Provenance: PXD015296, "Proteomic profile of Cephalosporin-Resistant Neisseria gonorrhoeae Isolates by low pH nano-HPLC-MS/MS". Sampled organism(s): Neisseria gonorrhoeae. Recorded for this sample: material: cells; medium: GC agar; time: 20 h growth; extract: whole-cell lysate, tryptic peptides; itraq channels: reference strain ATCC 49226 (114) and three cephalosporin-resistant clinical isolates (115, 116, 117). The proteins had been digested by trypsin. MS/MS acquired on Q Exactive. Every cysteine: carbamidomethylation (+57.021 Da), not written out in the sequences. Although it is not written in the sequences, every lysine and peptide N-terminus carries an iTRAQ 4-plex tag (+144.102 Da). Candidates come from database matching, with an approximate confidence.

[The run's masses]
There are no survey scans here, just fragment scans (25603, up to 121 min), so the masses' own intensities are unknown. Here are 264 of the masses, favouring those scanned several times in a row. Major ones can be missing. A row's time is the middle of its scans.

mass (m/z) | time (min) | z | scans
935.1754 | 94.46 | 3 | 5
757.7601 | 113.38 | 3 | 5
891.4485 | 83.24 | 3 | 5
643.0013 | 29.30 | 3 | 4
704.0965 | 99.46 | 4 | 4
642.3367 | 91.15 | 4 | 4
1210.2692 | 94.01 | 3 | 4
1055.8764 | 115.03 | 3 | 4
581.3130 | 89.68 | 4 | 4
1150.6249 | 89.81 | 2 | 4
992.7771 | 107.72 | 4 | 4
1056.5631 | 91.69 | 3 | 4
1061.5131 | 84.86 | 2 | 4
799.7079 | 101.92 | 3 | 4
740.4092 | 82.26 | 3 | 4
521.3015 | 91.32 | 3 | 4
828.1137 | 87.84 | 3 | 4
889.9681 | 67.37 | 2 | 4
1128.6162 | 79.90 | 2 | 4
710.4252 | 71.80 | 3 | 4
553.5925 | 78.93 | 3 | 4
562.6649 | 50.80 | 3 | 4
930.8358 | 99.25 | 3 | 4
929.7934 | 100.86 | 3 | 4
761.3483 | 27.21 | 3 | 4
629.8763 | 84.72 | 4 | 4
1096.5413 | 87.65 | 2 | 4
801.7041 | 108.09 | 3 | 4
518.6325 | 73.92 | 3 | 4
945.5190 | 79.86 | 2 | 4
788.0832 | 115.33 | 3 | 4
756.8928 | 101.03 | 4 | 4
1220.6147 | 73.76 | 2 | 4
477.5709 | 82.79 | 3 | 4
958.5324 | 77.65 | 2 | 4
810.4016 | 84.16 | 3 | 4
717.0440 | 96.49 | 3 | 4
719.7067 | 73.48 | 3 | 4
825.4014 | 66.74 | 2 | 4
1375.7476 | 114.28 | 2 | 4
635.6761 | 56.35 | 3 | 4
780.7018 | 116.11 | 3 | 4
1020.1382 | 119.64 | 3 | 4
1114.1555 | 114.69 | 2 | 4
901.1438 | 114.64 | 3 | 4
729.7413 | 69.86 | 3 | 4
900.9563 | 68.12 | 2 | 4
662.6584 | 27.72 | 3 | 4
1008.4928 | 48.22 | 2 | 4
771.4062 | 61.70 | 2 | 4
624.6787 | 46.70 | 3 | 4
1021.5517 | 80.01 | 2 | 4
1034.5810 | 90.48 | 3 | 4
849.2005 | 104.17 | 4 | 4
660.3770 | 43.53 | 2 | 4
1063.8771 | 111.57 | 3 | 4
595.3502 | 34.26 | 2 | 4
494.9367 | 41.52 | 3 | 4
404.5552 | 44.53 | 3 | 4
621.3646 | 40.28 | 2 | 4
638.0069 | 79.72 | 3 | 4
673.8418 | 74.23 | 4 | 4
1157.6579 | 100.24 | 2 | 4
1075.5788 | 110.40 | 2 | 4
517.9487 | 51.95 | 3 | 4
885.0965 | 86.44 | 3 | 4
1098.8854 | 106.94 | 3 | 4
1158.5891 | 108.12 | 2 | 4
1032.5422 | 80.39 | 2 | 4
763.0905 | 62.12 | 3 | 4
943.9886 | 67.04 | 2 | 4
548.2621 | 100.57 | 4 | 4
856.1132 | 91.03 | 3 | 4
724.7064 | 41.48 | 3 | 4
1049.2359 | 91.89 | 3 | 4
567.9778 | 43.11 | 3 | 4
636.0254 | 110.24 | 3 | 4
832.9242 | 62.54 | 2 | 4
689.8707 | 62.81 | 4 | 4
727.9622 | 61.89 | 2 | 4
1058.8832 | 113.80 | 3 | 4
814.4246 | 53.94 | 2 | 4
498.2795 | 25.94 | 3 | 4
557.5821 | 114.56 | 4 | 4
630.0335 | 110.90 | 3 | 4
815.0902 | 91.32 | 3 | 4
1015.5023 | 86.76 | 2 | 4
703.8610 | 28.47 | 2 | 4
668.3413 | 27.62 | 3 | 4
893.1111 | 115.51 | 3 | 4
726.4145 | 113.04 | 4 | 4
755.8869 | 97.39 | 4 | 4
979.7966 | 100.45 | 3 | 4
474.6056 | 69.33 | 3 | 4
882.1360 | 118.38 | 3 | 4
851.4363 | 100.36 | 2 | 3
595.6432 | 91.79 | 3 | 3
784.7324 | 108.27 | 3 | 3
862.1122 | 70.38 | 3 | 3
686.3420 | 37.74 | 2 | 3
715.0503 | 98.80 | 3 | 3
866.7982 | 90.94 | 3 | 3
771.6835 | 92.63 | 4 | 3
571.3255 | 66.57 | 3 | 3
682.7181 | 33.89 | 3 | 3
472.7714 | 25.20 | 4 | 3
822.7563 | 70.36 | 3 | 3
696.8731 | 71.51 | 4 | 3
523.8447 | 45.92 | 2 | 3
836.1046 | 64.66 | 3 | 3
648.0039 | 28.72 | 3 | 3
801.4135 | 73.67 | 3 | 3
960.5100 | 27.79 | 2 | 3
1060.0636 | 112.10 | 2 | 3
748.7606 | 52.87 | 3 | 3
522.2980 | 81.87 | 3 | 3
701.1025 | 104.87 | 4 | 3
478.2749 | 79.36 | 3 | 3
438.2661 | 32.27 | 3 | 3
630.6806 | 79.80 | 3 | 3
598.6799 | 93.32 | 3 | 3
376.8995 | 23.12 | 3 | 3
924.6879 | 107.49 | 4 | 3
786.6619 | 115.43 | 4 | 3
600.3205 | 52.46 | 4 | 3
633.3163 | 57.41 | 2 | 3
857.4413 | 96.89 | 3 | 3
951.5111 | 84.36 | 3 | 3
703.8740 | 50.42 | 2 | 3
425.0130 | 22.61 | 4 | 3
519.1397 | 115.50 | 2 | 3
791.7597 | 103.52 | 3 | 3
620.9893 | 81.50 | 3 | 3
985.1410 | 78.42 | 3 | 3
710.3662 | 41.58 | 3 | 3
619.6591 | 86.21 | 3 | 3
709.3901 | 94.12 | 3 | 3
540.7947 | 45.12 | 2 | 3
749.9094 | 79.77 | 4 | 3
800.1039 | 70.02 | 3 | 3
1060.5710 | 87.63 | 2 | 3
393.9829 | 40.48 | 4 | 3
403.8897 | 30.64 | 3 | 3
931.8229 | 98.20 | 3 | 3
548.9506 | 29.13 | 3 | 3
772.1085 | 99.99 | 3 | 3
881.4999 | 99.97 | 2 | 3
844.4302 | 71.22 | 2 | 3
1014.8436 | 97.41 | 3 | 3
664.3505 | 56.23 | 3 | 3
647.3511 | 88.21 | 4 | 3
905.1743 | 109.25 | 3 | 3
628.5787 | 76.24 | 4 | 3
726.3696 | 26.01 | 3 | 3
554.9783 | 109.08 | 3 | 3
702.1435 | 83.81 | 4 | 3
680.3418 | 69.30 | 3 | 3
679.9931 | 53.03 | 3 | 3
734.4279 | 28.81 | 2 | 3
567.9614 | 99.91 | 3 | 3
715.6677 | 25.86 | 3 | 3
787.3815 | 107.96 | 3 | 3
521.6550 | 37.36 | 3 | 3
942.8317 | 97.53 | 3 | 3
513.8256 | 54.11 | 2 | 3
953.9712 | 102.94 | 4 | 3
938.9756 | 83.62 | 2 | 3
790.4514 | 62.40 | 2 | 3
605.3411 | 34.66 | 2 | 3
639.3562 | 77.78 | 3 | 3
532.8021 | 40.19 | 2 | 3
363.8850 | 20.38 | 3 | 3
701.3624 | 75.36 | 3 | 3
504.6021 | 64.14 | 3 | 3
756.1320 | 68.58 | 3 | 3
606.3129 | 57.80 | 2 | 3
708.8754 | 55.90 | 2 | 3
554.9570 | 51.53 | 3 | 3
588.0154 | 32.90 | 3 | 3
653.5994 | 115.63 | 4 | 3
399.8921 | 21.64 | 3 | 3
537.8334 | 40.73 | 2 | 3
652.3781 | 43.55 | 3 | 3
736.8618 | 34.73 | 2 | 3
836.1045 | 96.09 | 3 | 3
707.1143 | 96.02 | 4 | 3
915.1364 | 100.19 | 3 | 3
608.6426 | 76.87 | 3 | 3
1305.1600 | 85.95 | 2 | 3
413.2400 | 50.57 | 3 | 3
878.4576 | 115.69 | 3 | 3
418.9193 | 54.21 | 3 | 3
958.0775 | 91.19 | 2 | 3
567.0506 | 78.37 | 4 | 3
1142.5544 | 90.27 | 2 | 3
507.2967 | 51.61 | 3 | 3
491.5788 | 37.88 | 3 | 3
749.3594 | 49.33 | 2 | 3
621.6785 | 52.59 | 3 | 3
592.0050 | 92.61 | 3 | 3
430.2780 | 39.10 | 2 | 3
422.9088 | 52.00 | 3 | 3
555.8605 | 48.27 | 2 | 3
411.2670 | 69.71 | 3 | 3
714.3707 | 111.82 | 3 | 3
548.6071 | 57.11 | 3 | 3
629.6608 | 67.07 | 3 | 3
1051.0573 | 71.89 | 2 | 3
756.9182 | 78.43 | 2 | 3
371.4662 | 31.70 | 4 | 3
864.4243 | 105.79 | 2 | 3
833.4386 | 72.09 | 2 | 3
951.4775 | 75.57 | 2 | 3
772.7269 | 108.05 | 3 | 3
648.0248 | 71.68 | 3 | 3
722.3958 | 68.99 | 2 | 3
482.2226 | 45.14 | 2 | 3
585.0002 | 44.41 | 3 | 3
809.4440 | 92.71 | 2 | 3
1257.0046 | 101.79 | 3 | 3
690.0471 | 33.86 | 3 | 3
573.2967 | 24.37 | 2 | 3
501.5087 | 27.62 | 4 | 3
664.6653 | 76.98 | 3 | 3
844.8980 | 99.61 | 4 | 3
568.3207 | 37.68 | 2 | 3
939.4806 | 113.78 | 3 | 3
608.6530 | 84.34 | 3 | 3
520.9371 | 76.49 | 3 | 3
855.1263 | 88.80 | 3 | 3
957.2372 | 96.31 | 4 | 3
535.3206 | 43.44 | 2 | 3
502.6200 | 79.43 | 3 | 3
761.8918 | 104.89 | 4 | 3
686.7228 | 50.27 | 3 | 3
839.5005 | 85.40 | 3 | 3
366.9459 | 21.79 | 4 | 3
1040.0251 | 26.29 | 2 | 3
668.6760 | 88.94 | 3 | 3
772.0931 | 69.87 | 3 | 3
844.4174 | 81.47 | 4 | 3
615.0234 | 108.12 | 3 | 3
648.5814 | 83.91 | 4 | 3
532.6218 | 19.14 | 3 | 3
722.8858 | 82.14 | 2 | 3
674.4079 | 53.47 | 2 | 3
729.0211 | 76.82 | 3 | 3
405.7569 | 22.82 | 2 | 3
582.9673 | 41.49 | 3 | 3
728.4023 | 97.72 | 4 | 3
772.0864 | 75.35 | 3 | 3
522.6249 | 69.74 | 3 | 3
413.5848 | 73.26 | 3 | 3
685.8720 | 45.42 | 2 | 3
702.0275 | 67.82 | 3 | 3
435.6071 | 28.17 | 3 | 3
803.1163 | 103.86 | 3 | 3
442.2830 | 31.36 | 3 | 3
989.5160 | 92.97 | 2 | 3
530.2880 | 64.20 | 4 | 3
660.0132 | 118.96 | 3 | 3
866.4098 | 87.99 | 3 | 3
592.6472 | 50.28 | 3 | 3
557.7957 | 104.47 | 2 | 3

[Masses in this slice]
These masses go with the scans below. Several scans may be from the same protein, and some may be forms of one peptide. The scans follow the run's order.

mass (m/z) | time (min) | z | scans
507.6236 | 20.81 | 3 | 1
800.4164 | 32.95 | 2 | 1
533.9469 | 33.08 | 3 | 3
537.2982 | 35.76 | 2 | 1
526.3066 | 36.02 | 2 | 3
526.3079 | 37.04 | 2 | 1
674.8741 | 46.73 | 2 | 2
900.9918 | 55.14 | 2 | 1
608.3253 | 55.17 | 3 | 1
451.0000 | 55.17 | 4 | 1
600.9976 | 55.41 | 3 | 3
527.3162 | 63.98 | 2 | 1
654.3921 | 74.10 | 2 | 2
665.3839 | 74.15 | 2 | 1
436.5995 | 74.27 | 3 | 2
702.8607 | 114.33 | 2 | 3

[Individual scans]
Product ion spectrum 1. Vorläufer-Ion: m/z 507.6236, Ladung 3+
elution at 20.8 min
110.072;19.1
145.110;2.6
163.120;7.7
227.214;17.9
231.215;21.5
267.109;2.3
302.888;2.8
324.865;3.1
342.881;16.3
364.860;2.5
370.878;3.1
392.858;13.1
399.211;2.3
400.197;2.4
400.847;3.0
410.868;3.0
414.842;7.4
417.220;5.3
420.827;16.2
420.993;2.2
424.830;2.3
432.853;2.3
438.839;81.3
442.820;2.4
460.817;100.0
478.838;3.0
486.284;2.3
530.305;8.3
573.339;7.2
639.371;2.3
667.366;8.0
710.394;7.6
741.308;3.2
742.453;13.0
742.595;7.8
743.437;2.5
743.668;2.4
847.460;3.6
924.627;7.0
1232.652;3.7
Top hit: unidentified

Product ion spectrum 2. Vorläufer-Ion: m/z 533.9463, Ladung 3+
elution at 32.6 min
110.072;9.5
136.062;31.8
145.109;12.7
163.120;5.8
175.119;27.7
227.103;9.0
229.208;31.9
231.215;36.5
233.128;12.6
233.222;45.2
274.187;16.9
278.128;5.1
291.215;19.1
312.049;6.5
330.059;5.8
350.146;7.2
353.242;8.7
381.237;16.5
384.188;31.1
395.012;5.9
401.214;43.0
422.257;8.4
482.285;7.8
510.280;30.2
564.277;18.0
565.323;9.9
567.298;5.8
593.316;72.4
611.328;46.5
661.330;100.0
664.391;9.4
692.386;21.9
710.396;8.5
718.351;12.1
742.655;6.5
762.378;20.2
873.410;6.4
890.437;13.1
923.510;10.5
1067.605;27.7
Top hit: VHETVQTPYPER
Confidence in the match: confident, 99%
Alternative assignments: none
Matched peaks: 175.119 = y1 +R | 401.214 = y3 +PE | 564.277 = y4 +Y | 661.330 = y5 +P | 762.378 = y6 +T | 890.437 = y7 +Q | 381.237 = b2 +VH | 510.280 = b3 +E | 611.328 = b4 +T | 710.396 = b5 +V | 384.188 = y3-NH3 | 873.410 = y7-NH3 | 593.316 = b4-H2O | 692.386 = b5-H2O | 353.242 = a2 | 482.285 = a3 | 227.103 = int(PE) | 110.072 = H immonium | 145.109 = whole tag

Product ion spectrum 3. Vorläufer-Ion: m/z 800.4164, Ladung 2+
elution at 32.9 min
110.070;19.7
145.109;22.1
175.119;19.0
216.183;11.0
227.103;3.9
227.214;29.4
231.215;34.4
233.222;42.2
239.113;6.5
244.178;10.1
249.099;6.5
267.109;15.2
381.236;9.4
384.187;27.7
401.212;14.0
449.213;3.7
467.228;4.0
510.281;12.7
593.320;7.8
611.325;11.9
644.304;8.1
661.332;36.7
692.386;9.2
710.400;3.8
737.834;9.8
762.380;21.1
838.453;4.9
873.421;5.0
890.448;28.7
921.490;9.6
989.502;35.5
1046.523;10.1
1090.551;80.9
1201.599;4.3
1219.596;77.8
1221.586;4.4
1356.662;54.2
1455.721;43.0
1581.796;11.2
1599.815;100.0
The same neutral mass as scan 2, at another charge and at about the same time. Recurring here: that scan's b3, b4, b5, y1, y3, y5, y6 and y7.
Top hit: VHETVQTPYPER
Confidence in the match: confident, 99%
Alternative assignments: none
Matched peaks: 175.119 = y1 +R | 401.212 = y3 +PE | 661.332 = y5 +PY | 762.380 = y6 +T | 890.448 = y7 +Q | 989.502 = y8 +V | 1090.551 = y9 +T | 1219.596 = y10 +E | 1356.662 = y11 +H | 244.178 = b1 +V | 381.236 = b2 +H | 510.281 = b3 +E | 611.325 = b4 +T | 710.400 = b5 +V | 838.453 = b6 +Q | 384.187 = y3-NH3 | 644.304 = y5-NH3 | 873.421 = y7-NH3 | 1201.599 = y10-H2O | 593.320 = b4-H2O | 692.386 = b5-H2O | 921.490 = b7-H2O | 216.183 = a1 | 227.103 = int(PE) | 239.113 = int(HE-CO) | 249.099 = int(HE-H2O) | 267.109 = int(HE) | 467.228 = int(HETV) | 110.070 = H immonium | 145.109 = whole tag

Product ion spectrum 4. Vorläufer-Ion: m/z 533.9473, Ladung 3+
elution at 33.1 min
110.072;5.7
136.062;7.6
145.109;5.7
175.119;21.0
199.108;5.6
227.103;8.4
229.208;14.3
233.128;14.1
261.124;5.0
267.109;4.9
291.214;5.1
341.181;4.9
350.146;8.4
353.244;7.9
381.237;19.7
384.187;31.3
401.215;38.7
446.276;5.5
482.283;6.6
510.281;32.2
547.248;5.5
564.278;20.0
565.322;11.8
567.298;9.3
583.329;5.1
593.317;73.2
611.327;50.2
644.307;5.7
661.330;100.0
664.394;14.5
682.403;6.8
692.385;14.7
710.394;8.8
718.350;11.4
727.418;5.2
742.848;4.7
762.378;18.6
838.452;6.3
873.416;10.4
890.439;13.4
Same neutral mass as scan 3, at another charge and at about the same time. The peaks in common include scan 3's b4, b5, b6, y1, y3, y5, y6 and y7.
Top hit: VHETVQTPYPER
Confidence in the match: confident, 99%
Alternative assignments: none
Matched peaks: 175.119 = y1 +R | 401.215 = y3 +PE | 564.278 = y4 +Y | 661.330 = y5 +P | 762.378 = y6 +T | 890.439 = y7 +Q | 381.237 = b2 +VH | 510.281 = b3 +E | 611.327 = b4 +T | 710.394 = b5 +V | 838.452 = b6 +Q | 384.187 = y3-NH3 | 547.248 = y4-NH3 | 644.307 = y5-NH3 | 873.416 = y7-NH3 | 593.317 = b4-H2O | 692.385 = b5-H2O | 353.244 = a2 | 482.283 = a3 | 583.329 = a4 | 682.403 = a5 | 199.108 = int(TP) | 227.103 = int(PE) | 233.128 = int(PY-CO) | 261.124 = int(PY) | 267.109 = int(HE) | 110.072 = H immonium | 145.109 = whole tag

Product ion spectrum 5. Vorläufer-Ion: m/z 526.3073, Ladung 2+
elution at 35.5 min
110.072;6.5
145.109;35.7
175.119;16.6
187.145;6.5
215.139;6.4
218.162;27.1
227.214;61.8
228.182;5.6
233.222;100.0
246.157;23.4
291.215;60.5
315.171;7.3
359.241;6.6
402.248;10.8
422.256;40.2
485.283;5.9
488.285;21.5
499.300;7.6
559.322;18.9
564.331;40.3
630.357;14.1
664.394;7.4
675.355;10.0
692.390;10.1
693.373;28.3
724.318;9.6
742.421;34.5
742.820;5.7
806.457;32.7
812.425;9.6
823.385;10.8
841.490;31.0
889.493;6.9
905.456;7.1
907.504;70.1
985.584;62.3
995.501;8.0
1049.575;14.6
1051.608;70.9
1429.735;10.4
Top hit: TLEAAMK
Confidence in the match: confident, 99%
Alternative assignments: none
Matched peaks: 291.215 = y1 +K | 422.256 = y2 +M | 564.331 = y4 +AA | 693.373 = y5 +E | 806.457 = y6 +L | 246.157 = b1 +T | 359.241 = b2 +L | 488.285 = b3 +E | 559.322 = b4 +A | 630.357 = b5 +A | 675.355 = y5-H2O | 218.162 = a1 | 1051.608 = precursor | 145.109 = whole tag

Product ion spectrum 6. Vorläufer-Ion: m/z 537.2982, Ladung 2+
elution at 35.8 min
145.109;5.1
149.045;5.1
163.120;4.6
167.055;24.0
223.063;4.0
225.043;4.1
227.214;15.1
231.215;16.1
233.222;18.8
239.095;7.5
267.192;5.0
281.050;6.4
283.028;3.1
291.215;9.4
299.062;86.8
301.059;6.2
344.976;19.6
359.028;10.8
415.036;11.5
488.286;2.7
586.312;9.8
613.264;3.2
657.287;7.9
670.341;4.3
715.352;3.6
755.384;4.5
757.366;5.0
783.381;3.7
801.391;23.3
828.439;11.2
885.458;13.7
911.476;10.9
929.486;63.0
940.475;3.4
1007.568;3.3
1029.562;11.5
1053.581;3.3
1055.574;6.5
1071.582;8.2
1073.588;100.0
Top hit: unassigned

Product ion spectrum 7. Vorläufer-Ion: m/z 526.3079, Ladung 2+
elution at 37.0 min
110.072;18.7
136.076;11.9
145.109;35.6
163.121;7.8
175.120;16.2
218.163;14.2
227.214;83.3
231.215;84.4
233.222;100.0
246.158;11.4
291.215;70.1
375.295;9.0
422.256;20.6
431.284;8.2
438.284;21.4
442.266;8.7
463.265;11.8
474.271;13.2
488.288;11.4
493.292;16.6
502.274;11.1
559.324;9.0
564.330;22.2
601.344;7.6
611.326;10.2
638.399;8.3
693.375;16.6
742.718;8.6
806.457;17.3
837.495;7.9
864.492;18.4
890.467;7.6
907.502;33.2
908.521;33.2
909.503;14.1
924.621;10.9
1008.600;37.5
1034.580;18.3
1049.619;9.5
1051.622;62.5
Same precursor as scan 5, but 2 min later. The peaks in common include scan 5's b1, b3, b4, y1, y2, y4, y5 and y6.
Top hit: TLEAAMK
Confidence in the match: confident, 99%
Alternative assignments: none
Matched peaks: 291.215 = y1 +K | 422.256 = y2 +M | 493.292 = y3 +A | 564.330 = y4 +A | 693.375 = y5 +E | 806.457 = y6 +L | 246.158 = b1 +T | 488.288 = b3 +LE | 559.324 = b4 +A | 218.163 = a1 | 145.109 = whole tag

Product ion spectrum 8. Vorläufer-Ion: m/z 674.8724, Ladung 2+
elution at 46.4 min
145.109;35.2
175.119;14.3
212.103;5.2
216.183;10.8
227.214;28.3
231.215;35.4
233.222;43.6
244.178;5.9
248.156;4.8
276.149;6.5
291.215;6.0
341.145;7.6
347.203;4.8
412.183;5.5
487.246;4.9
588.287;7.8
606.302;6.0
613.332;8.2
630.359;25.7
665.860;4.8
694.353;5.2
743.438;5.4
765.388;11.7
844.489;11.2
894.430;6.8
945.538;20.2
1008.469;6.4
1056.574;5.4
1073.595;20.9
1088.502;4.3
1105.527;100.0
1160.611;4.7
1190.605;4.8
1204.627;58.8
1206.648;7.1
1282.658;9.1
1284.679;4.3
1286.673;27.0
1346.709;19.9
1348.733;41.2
Top hit: MQTTIPTGSIR
Confidence in the match: confident, 99%
Alternative assignments: none
Matched peaks: 175.119 = y1 +R | 630.359 = y6 | 743.438 = y7 +I | 844.489 = y8 +T | 945.538 = y9 +T | 1073.595 = y10 +Q | 276.149 = b1 +M | 606.302 = b4 +QTT | 613.332 = y6-NH3 | 1056.574 = y10-NH3 | 487.246 = b3-H2O | 588.287 = b4-H2O | 248.156 = a1 | 665.860 = precursor-H2O++ | 1348.733 = precursor | 145.109 = whole tag
Likely also present: VPNEAAFETAR [z=2] - 347.203 = y3 | 694.353 = y6 | 765.388 = y7 | 894.430 = y8 | 1008.469 = y9 | 1105.527 = y10

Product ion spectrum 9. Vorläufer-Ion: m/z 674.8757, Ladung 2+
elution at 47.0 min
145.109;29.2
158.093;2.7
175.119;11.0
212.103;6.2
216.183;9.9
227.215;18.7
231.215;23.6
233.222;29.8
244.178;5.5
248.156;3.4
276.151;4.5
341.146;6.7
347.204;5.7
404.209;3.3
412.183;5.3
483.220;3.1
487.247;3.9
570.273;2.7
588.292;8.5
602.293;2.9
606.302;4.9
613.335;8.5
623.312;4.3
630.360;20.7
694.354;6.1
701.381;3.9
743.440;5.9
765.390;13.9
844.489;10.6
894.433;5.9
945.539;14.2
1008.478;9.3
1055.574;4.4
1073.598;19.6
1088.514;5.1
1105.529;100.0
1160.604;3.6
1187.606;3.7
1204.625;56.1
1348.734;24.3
The same precursor as scan 8. Recurring here: that scan's b1, b4, y1, y6, y7, y8, y9 and y10.
Top hit: MQTTIPTGSIR
Confidence in the match: confident, 99%
Alternative assignments: none
Matched peaks: 175.119 = y1 +R | 630.360 = y6 | 743.440 = y7 +I | 844.489 = y8 +T | 945.539 = y9 +T | 1073.598 = y10 +Q | 276.151 = b1 +M | 404.209 = b2 +Q | 606.302 = b4 +TT | 158.093 = y1-NH3 | 613.335 = y6-NH3 | 487.247 = b3-H2O | 588.292 = b4-H2O | 701.381 = b5-H2O | 248.156 = a1 | 1348.734 = precursor | 145.109 = whole tag
Likely also present: VPNEAAFETAR [z=2] - 347.204 = y3 | 623.312 = y5 | 694.354 = y6 | 765.390 = y7 | 894.433 = y8 | 1008.478 = y9 | 1105.529 = y10

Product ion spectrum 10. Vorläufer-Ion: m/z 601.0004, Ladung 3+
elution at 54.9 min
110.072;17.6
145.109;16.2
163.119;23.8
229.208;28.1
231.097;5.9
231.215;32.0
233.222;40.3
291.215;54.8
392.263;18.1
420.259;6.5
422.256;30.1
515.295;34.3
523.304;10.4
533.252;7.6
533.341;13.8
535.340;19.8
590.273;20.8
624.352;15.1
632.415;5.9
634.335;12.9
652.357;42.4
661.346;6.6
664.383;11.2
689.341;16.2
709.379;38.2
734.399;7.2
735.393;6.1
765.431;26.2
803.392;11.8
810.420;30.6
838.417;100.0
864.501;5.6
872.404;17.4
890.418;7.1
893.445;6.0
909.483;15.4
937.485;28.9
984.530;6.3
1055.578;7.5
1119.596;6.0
Top hit: QLEHGEVVTELMK
Confidence in the match: fairly confident, 90%
Alternative assignments: none
Matched peaks: 291.215 = y1 +K | 422.256 = y2 +M | 535.340 = y3 +L | 664.383 = y4 +E | 765.431 = y5 +T | 864.501 = y6 +V | 515.295 = b3 +QLE | 652.357 = b4 +H | 709.379 = b5 +G | 838.417 = b6 +E | 937.485 = b7 +V | 1119.596 = b9-H2O | 810.420 = a6 | 231.097 = int(TE) | 110.072 = H immonium | 145.109 = whole tag
Likely also present: MQEGVNSLM[Oxidation]QMTK [z=3] - 392.263 = y2 | 523.304 = y3 | 533.252 = b3 | 590.273 = b4 | 689.341 = b5 | 890.418 = b7

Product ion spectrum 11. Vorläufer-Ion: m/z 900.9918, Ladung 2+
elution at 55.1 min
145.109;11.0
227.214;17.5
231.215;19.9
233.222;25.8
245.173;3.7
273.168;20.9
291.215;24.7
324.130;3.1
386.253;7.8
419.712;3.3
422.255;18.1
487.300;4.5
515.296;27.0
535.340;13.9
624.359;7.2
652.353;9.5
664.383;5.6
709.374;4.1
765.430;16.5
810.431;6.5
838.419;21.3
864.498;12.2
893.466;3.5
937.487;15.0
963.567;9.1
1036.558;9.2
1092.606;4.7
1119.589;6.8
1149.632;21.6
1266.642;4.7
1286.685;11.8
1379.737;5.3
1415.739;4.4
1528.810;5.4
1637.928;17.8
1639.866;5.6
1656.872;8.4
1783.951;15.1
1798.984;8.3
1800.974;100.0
The same neutral mass as scan 10, in a different charge state and at about the same time. Shared peaks include that scan's b6, b7, y1, y2, y3, y4, y5 and y6.
Top hit: QLEHGEVVTELMK
Confidence in the match: confident, 99%
Alternative assignments: none
Matched peaks: 291.215 = y1 +K | 422.255 = y2 +M | 535.340 = y3 +L | 664.383 = y4 +E | 765.430 = y5 +T | 864.498 = y6 +V | 963.567 = y7 +V | 1092.606 = y8 +E | 1149.632 = y9 +G | 1286.685 = y10 +H | 1415.739 = y11 +E | 1528.810 = y12 +L | 273.168 = b1 +Q | 386.253 = b2 +L | 515.296 = b3 +E | 652.353 = b4 +H | 709.374 = b5 +G | 838.419 = b6 +E | 419.712 = b6++ | 937.487 = b7 +V | 1036.558 = b8 +V | 1266.642 = b10 +TE | 1379.737 = b11 +L | 1119.589 = b9-H2O | 245.173 = a1 | 487.300 = a3 | 624.359 = a4 | 1800.974 = precursor | 324.130 = int(EHG) | 145.109 = whole tag

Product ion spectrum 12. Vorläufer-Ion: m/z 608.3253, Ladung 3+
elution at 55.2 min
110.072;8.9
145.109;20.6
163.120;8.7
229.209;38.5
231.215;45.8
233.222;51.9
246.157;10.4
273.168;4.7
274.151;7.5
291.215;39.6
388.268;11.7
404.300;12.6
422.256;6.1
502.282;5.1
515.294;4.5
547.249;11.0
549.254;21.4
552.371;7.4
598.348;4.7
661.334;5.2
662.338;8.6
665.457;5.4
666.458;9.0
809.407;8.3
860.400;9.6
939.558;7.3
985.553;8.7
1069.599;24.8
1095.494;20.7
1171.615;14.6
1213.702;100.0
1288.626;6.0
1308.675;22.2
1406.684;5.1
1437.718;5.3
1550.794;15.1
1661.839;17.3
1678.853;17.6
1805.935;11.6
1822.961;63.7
Compared with scan 10, this peptide measures about 21.97 Da heavier. Shared peaks include scan 10's b3, y1 and y2.
Top hit: QLEHGEVVTELMK and a sodium ion in place of a proton (+21.982 Da), position not fixed by the fragments
Confidence in the match: fairly confident, 90%
Alternative assignments: none
Matched peaks: 291.215 = y1 +K | 422.256 = y2 +M | 985.553 = y7 | 1171.615 = y9 +GE | 1308.675 = y10 +H | 1437.718 = y11 +E | 1550.794 = y12 +L | 273.168 = b1 +Q | 515.294 = b3 +LE | 1288.626 = b10 | 1822.961 = precursor | 110.072 = H immonium | 145.109 = whole tag

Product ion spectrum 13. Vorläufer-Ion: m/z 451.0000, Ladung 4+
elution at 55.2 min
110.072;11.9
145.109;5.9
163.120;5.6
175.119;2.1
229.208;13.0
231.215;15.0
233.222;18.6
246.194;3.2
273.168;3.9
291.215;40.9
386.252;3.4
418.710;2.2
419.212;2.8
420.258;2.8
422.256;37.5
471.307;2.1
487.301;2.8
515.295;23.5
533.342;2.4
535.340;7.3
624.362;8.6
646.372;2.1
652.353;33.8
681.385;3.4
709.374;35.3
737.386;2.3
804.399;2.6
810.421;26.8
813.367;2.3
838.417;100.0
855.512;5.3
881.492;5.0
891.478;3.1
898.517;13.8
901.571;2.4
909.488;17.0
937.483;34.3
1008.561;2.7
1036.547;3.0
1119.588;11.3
The same neutral mass as scan 11, in a different charge state and at about the same time. The peaks in common include scan 11's b4, b5, b6, b7, b8, y1, y2 and y3.
Top hit: QLEHGEVVTELMK
Confidence in the match: confident, 99%
Alternative assignments: none
Matched peaks: 291.215 = y1 +K | 422.256 = y2 +M | 535.340 = y3 +L | 273.168 = b1 +Q | 386.252 = b2 +L | 515.295 = b3 +E | 652.353 = b4 +H | 709.374 = b5 +G | 838.417 = b6 +E | 937.483 = b7 +V | 1036.547 = b8 +V | 646.372 = y4-H2O | 1119.588 = b9-H2O | 487.301 = a3 | 624.362 = a4 | 681.385 = a5 | 810.421 = a6 | 909.488 = a7 | 1008.561 = a8 | 110.072 = H immonium | 145.109 = whole tag

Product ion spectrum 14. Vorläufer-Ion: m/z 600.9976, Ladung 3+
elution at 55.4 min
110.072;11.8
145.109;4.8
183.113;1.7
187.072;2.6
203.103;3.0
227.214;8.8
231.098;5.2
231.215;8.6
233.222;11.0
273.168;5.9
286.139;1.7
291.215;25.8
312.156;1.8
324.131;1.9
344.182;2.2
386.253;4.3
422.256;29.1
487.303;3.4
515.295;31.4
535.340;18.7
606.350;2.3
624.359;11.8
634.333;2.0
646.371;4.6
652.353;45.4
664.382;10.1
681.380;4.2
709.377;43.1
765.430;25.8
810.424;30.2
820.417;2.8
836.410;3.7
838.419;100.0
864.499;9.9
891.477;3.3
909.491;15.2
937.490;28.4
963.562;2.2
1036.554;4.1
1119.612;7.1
The same neutral mass as scan 13, at another charge and at about the same time. Shared peaks include that scan's b4, b5, b6, b7, b8, y1, y2 and y3.
Top hit: QLEHGEVVTELMK
Confidence in the match: confident, 99%
Alternative assignments: none
Matched peaks: 291.215 = y1 +K | 422.256 = y2 +M | 535.340 = y3 +L | 664.382 = y4 +E | 765.430 = y5 +T | 864.499 = y6 +V | 963.562 = y7 +V | 273.168 = b1 +Q | 386.253 = b2 +L | 515.295 = b3 +E | 652.353 = b4 +H | 709.377 = b5 +G | 838.419 = b6 +E | 937.490 = b7 +V | 1036.554 = b8 +V | 646.371 = y4-H2O | 487.303 = a3 | 624.359 = a4 | 681.380 = a5 | 810.424 = a6 | 909.491 = a7 | 187.072 = int(GE) | 203.103 = int(TE-CO) | 231.098 = int(TE) | 286.139 = int(GEV) | 324.131 = int(EHG) | 344.182 = int(TEL) | 110.072 = H immonium | 145.109 = whole tag

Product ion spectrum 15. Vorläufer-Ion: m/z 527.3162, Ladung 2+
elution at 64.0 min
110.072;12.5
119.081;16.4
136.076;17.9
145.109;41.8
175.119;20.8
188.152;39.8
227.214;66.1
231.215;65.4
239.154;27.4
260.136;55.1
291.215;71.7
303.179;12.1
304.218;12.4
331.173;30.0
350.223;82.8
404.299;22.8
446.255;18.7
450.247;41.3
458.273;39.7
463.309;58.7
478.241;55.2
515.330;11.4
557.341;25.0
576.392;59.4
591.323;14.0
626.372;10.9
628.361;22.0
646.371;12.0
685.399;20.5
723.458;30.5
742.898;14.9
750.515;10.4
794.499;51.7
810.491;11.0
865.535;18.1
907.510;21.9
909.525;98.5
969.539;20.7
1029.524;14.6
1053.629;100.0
Top hit: none found

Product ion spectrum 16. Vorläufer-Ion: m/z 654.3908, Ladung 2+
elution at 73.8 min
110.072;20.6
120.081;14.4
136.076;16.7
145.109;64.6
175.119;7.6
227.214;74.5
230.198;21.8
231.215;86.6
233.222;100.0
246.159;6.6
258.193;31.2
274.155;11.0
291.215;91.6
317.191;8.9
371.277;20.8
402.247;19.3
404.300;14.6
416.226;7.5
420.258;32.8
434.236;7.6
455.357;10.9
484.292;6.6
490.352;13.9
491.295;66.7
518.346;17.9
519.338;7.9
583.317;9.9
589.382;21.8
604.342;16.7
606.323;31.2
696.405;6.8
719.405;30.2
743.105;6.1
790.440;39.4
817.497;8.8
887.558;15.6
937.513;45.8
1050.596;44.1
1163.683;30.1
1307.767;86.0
Top hit: ILFALDAEK
Confidence in the match: fairly confident, 90%
Alternative assignments: none
Matched peaks: 291.215 = y1 +K | 420.258 = y2 +E | 491.295 = y3 +A | 606.323 = y4 +D | 719.405 = y5 +L | 790.440 = y6 +A | 937.513 = y7 +F | 1050.596 = y8 +L | 258.193 = b1 +I | 371.277 = b2 +L | 518.346 = b3 +F | 589.382 = b4 +A | 817.497 = b6 +LD | 402.247 = y2-H2O | 230.198 = a1 | 490.352 = a3 | 120.081 = F immonium | 145.109 = whole tag

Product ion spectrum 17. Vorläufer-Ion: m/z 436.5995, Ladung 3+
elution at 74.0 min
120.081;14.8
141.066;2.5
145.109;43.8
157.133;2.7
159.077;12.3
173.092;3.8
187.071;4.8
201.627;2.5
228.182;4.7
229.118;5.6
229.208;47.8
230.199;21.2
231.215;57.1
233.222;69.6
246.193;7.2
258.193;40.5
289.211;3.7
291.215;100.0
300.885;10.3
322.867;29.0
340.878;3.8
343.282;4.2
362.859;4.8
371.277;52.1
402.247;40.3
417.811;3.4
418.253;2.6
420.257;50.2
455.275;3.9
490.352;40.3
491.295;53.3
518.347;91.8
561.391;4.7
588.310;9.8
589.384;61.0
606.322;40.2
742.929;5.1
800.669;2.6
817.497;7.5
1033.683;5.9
Same neutral mass as scan 16, in a different charge state and at about the same time. The peaks in common include that scan's b2, b3, b4, b6, y1, y2, y3 and y4.
Top hit: ILFALDAEK
Confidence in the match: confident, 99%
Alternative assignments: none
Matched peaks: 291.215 = y1 +K | 420.257 = y2 +E | 491.295 = y3 +A | 606.322 = y4 +D | 258.193 = b1 +I | 371.277 = b2 +L | 518.347 = b3 +F | 589.384 = b4 +A | 817.497 = b6 +LD | 402.247 = y2-H2O | 201.627 = y2-H2O++ | 588.310 = y4-H2O | 230.199 = a1 | 343.282 = a2 | 490.352 = a3 | 561.391 = a4 | 159.077 = int(DA-CO) | 187.071 = int(DA) | 229.118 = int(LD) | 120.081 = F immonium | 145.109 = whole tag

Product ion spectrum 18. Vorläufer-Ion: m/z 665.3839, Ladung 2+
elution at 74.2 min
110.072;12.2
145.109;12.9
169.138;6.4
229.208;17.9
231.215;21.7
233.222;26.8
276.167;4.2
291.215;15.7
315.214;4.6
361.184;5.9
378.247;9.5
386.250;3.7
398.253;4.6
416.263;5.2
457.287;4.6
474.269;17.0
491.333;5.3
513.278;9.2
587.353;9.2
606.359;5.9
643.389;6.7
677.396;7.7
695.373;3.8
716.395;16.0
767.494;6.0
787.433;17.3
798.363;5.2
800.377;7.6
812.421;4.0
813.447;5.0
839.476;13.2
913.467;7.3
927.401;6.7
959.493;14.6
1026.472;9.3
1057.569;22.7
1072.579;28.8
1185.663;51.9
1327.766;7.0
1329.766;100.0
Top hit: ILFALDAEK and a sodium ion in place of a proton (+21.982 Da), position not fixed by the fragments
Confidence in the match: tentative, 40%
Alternative assignments: none
Matched peaks: 291.215 = y1 +K | 513.278 = y3 +AE[Cation:Na] | 812.421 = y6 +ALD | 959.493 = y7 +F | 1072.579 = y8 +L | 1329.766 = precursor | 145.109 = whole tag

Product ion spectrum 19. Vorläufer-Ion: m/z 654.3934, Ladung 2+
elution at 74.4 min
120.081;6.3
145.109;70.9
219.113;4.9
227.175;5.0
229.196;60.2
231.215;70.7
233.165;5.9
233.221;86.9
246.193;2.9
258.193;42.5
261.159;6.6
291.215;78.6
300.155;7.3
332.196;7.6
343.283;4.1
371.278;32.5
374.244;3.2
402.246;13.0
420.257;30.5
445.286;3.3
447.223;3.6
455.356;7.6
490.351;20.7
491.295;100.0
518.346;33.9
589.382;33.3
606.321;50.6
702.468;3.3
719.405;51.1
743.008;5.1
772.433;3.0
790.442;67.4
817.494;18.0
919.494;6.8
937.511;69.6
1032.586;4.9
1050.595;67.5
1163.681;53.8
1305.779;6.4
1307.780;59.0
Same neutral mass as scan 17, in a different charge state and at about the same time. The peaks in common include scan 17's b2, b3, b4, b6, y1, y2, y3 and y4.
Top hit: ILFALDAEK
Confidence in the match: confident, 99%
Alternative assignments: none
Matched peaks: 291.215 = y1 +K | 420.257 = y2 +E | 491.295 = y3 +A | 606.321 = y4 +D | 719.405 = y5 +L | 790.442 = y6 +A | 937.511 = y7 +F | 1050.595 = y8 +L | 258.193 = b1 +I | 371.278 = b2 +L | 518.346 = b3 +F | 589.382 = b4 +A | 702.468 = b5 +L | 817.494 = b6 +D | 402.246 = y2-H2O | 772.433 = y6-H2O | 919.494 = y7-H2O | 1032.586 = y8-H2O | 343.283 = a2 | 490.351 = a3 | 1307.780 = precursor | 219.113 = int(FA) | 233.165 = int(LF-CO) | 261.159 = int(LF) | 300.155 = int(ALD) | 332.196 = int(LFA) | 447.223 = int(FALD) | 120.081 = F immonium | 145.109 = whole tag

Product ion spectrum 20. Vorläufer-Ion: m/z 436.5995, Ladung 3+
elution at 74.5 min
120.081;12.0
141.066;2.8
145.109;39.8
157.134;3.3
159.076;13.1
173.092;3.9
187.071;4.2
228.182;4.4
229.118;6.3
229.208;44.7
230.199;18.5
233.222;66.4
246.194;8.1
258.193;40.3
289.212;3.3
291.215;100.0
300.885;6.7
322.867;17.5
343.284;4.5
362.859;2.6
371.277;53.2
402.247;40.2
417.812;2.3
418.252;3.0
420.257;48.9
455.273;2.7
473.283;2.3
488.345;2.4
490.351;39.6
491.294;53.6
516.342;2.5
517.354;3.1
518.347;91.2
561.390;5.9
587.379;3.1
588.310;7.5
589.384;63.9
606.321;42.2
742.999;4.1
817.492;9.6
Same precursor as scan 17. The peaks in common include scan 17's b2, b3, b4, b6, y1, y2, y3 and y4.
Top hit: ILFALDAEK
Confidence in the match: confident, 99%
Alternative assignments: none
Matched peaks: 291.215 = y1 +K | 420.257 = y2 +E | 491.294 = y3 +A | 606.321 = y4 +D | 258.193 = b1 +I | 371.277 = b2 +L | 518.347 = b3 +F | 589.384 = b4 +A | 817.492 = b6 +LD | 402.247 = y2-H2O | 473.283 = y3-H2O | 588.310 = y4-H2O | 230.199 = a1 | 343.284 = a2 | 490.351 = a3 | 561.390 = a4 | 159.076 = int(DA-CO) | 187.071 = int(DA) | 229.118 = int(LD) | 120.081 = F immonium | 145.109 = whole tag

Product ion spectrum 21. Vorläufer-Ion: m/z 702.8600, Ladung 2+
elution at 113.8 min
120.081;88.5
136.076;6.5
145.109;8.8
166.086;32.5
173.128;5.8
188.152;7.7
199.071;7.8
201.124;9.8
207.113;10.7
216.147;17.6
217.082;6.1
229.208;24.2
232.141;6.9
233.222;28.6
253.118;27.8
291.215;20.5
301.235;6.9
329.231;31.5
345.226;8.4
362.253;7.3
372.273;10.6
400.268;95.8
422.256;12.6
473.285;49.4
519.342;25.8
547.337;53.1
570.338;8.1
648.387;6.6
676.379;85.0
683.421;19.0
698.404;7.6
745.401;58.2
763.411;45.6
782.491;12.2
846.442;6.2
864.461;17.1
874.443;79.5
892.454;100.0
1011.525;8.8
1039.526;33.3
Top hit: ALAFESEFLSF
Confidence in the match: confident, 99%
Alternative assignments: none
Matched peaks: 166.086 = y1 +F | 253.118 = y2 +S | 216.147 = b1 +A | 329.231 = b2 +L | 400.268 = b3 +A | 547.337 = b4 +F | 676.379 = b5 +E | 763.411 = b6 +S | 892.454 = b7 +E | 1039.526 = b8 +F | 745.401 = b6-H2O | 874.443 = b7-H2O | 188.152 = a1 | 301.235 = a2 | 372.273 = a3 | 519.342 = a4 | 648.387 = a5 | 864.461 = a7 | 1011.525 = a8 | 173.128 = int(LS-CO) | 199.071 = int(ES-H2O) | 201.124 = int(LS) | 217.082 = int(ES) | 120.081 = F immonium | 145.109 = whole tag

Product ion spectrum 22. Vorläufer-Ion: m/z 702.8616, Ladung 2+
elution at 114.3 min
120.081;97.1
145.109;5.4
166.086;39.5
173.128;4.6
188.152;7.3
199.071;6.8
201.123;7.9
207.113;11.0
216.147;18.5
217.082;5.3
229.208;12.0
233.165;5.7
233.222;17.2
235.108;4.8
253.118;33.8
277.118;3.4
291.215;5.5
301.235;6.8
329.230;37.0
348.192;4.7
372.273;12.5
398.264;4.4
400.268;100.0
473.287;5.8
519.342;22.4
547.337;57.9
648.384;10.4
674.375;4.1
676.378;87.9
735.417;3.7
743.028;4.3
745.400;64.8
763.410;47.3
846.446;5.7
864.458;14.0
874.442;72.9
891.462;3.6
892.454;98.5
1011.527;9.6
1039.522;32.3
The same precursor as scan 21. The peaks in common include scan 21's b3, b4, b5, b6, b7, b8, y1 and y2.
Top hit: ALAFESEFLSF
Confidence in the match: confident, 99%
Alternative assignments: none
Matched peaks: 166.086 = y1 +F | 253.118 = y2 +S | 216.147 = b1 +A | 329.230 = b2 +L | 400.268 = b3 +A | 547.337 = b4 +F | 676.378 = b5 +E | 763.410 = b6 +S | 892.454 = b7 +E | 1039.522 = b8 +F | 235.108 = y2-H2O | 348.192 = y3-H2O | 745.400 = b6-H2O | 874.442 = b7-H2O | 188.152 = a1 | 301.235 = a2 | 372.273 = a3 | 519.342 = a4 | 648.384 = a5 | 735.417 = a6 | 864.458 = a7 | 1011.527 = a8 | 173.128 = int(LS-CO) | 199.071 = int(ES-H2O) | 201.123 = int(LS) | 217.082 = int(ES) | 277.118 = int(FE) | 120.081 = F immonium | 145.109 = whole tag

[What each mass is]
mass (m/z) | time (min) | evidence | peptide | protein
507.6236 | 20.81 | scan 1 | unassigned | -
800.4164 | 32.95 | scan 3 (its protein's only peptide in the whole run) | VHETVQTPYPER | lgtF (rests on one peptide)
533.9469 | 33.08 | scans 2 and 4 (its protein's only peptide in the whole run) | VHETVQTPYPER | lgtF (rests on one peptide)
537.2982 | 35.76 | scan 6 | unassigned | -
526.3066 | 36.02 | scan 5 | TLEAAMK | atpA
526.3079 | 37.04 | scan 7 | TLEAAMK | atpA
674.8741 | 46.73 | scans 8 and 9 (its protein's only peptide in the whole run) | MQTTIPTGSIR | Uncharacterized protein (Q51002) (rests on one peptide)
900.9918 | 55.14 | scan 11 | QLEHGEVVTELMK | atpA
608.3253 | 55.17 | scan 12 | QLEHGEVVTELMK, carrying a sodium ion in place of a proton (+21.982 Da) at an undetermined site | atpA
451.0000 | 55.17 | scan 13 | QLEHGEVVTELMK | atpA
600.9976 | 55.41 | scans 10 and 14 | QLEHGEVVTELMK | atpA
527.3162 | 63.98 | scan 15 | unassigned | -
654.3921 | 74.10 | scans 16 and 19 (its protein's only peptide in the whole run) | ILFALDAEK | pyrD (rests on one peptide)
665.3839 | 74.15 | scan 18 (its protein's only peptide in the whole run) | ILFALDAEK, carrying a sodium ion in place of a proton (+21.982 Da) at an undetermined site (only a guess) | pyrD, if the peptide is right (rests on one peptide)
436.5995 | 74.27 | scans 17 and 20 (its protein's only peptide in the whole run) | ILFALDAEK | pyrD (rests on one peptide)
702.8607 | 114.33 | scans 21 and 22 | ALAFESEFLSF | atpA

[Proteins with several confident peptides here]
- Scans 5, 7, 10, 11, 12, 13, 14, 21 and 22: 3 peptides of ATP synthase subunit alpha (atpA, Q5F4Z2). These scans cover residues 420-432, 464-474 and 499-505 of its 515 residues.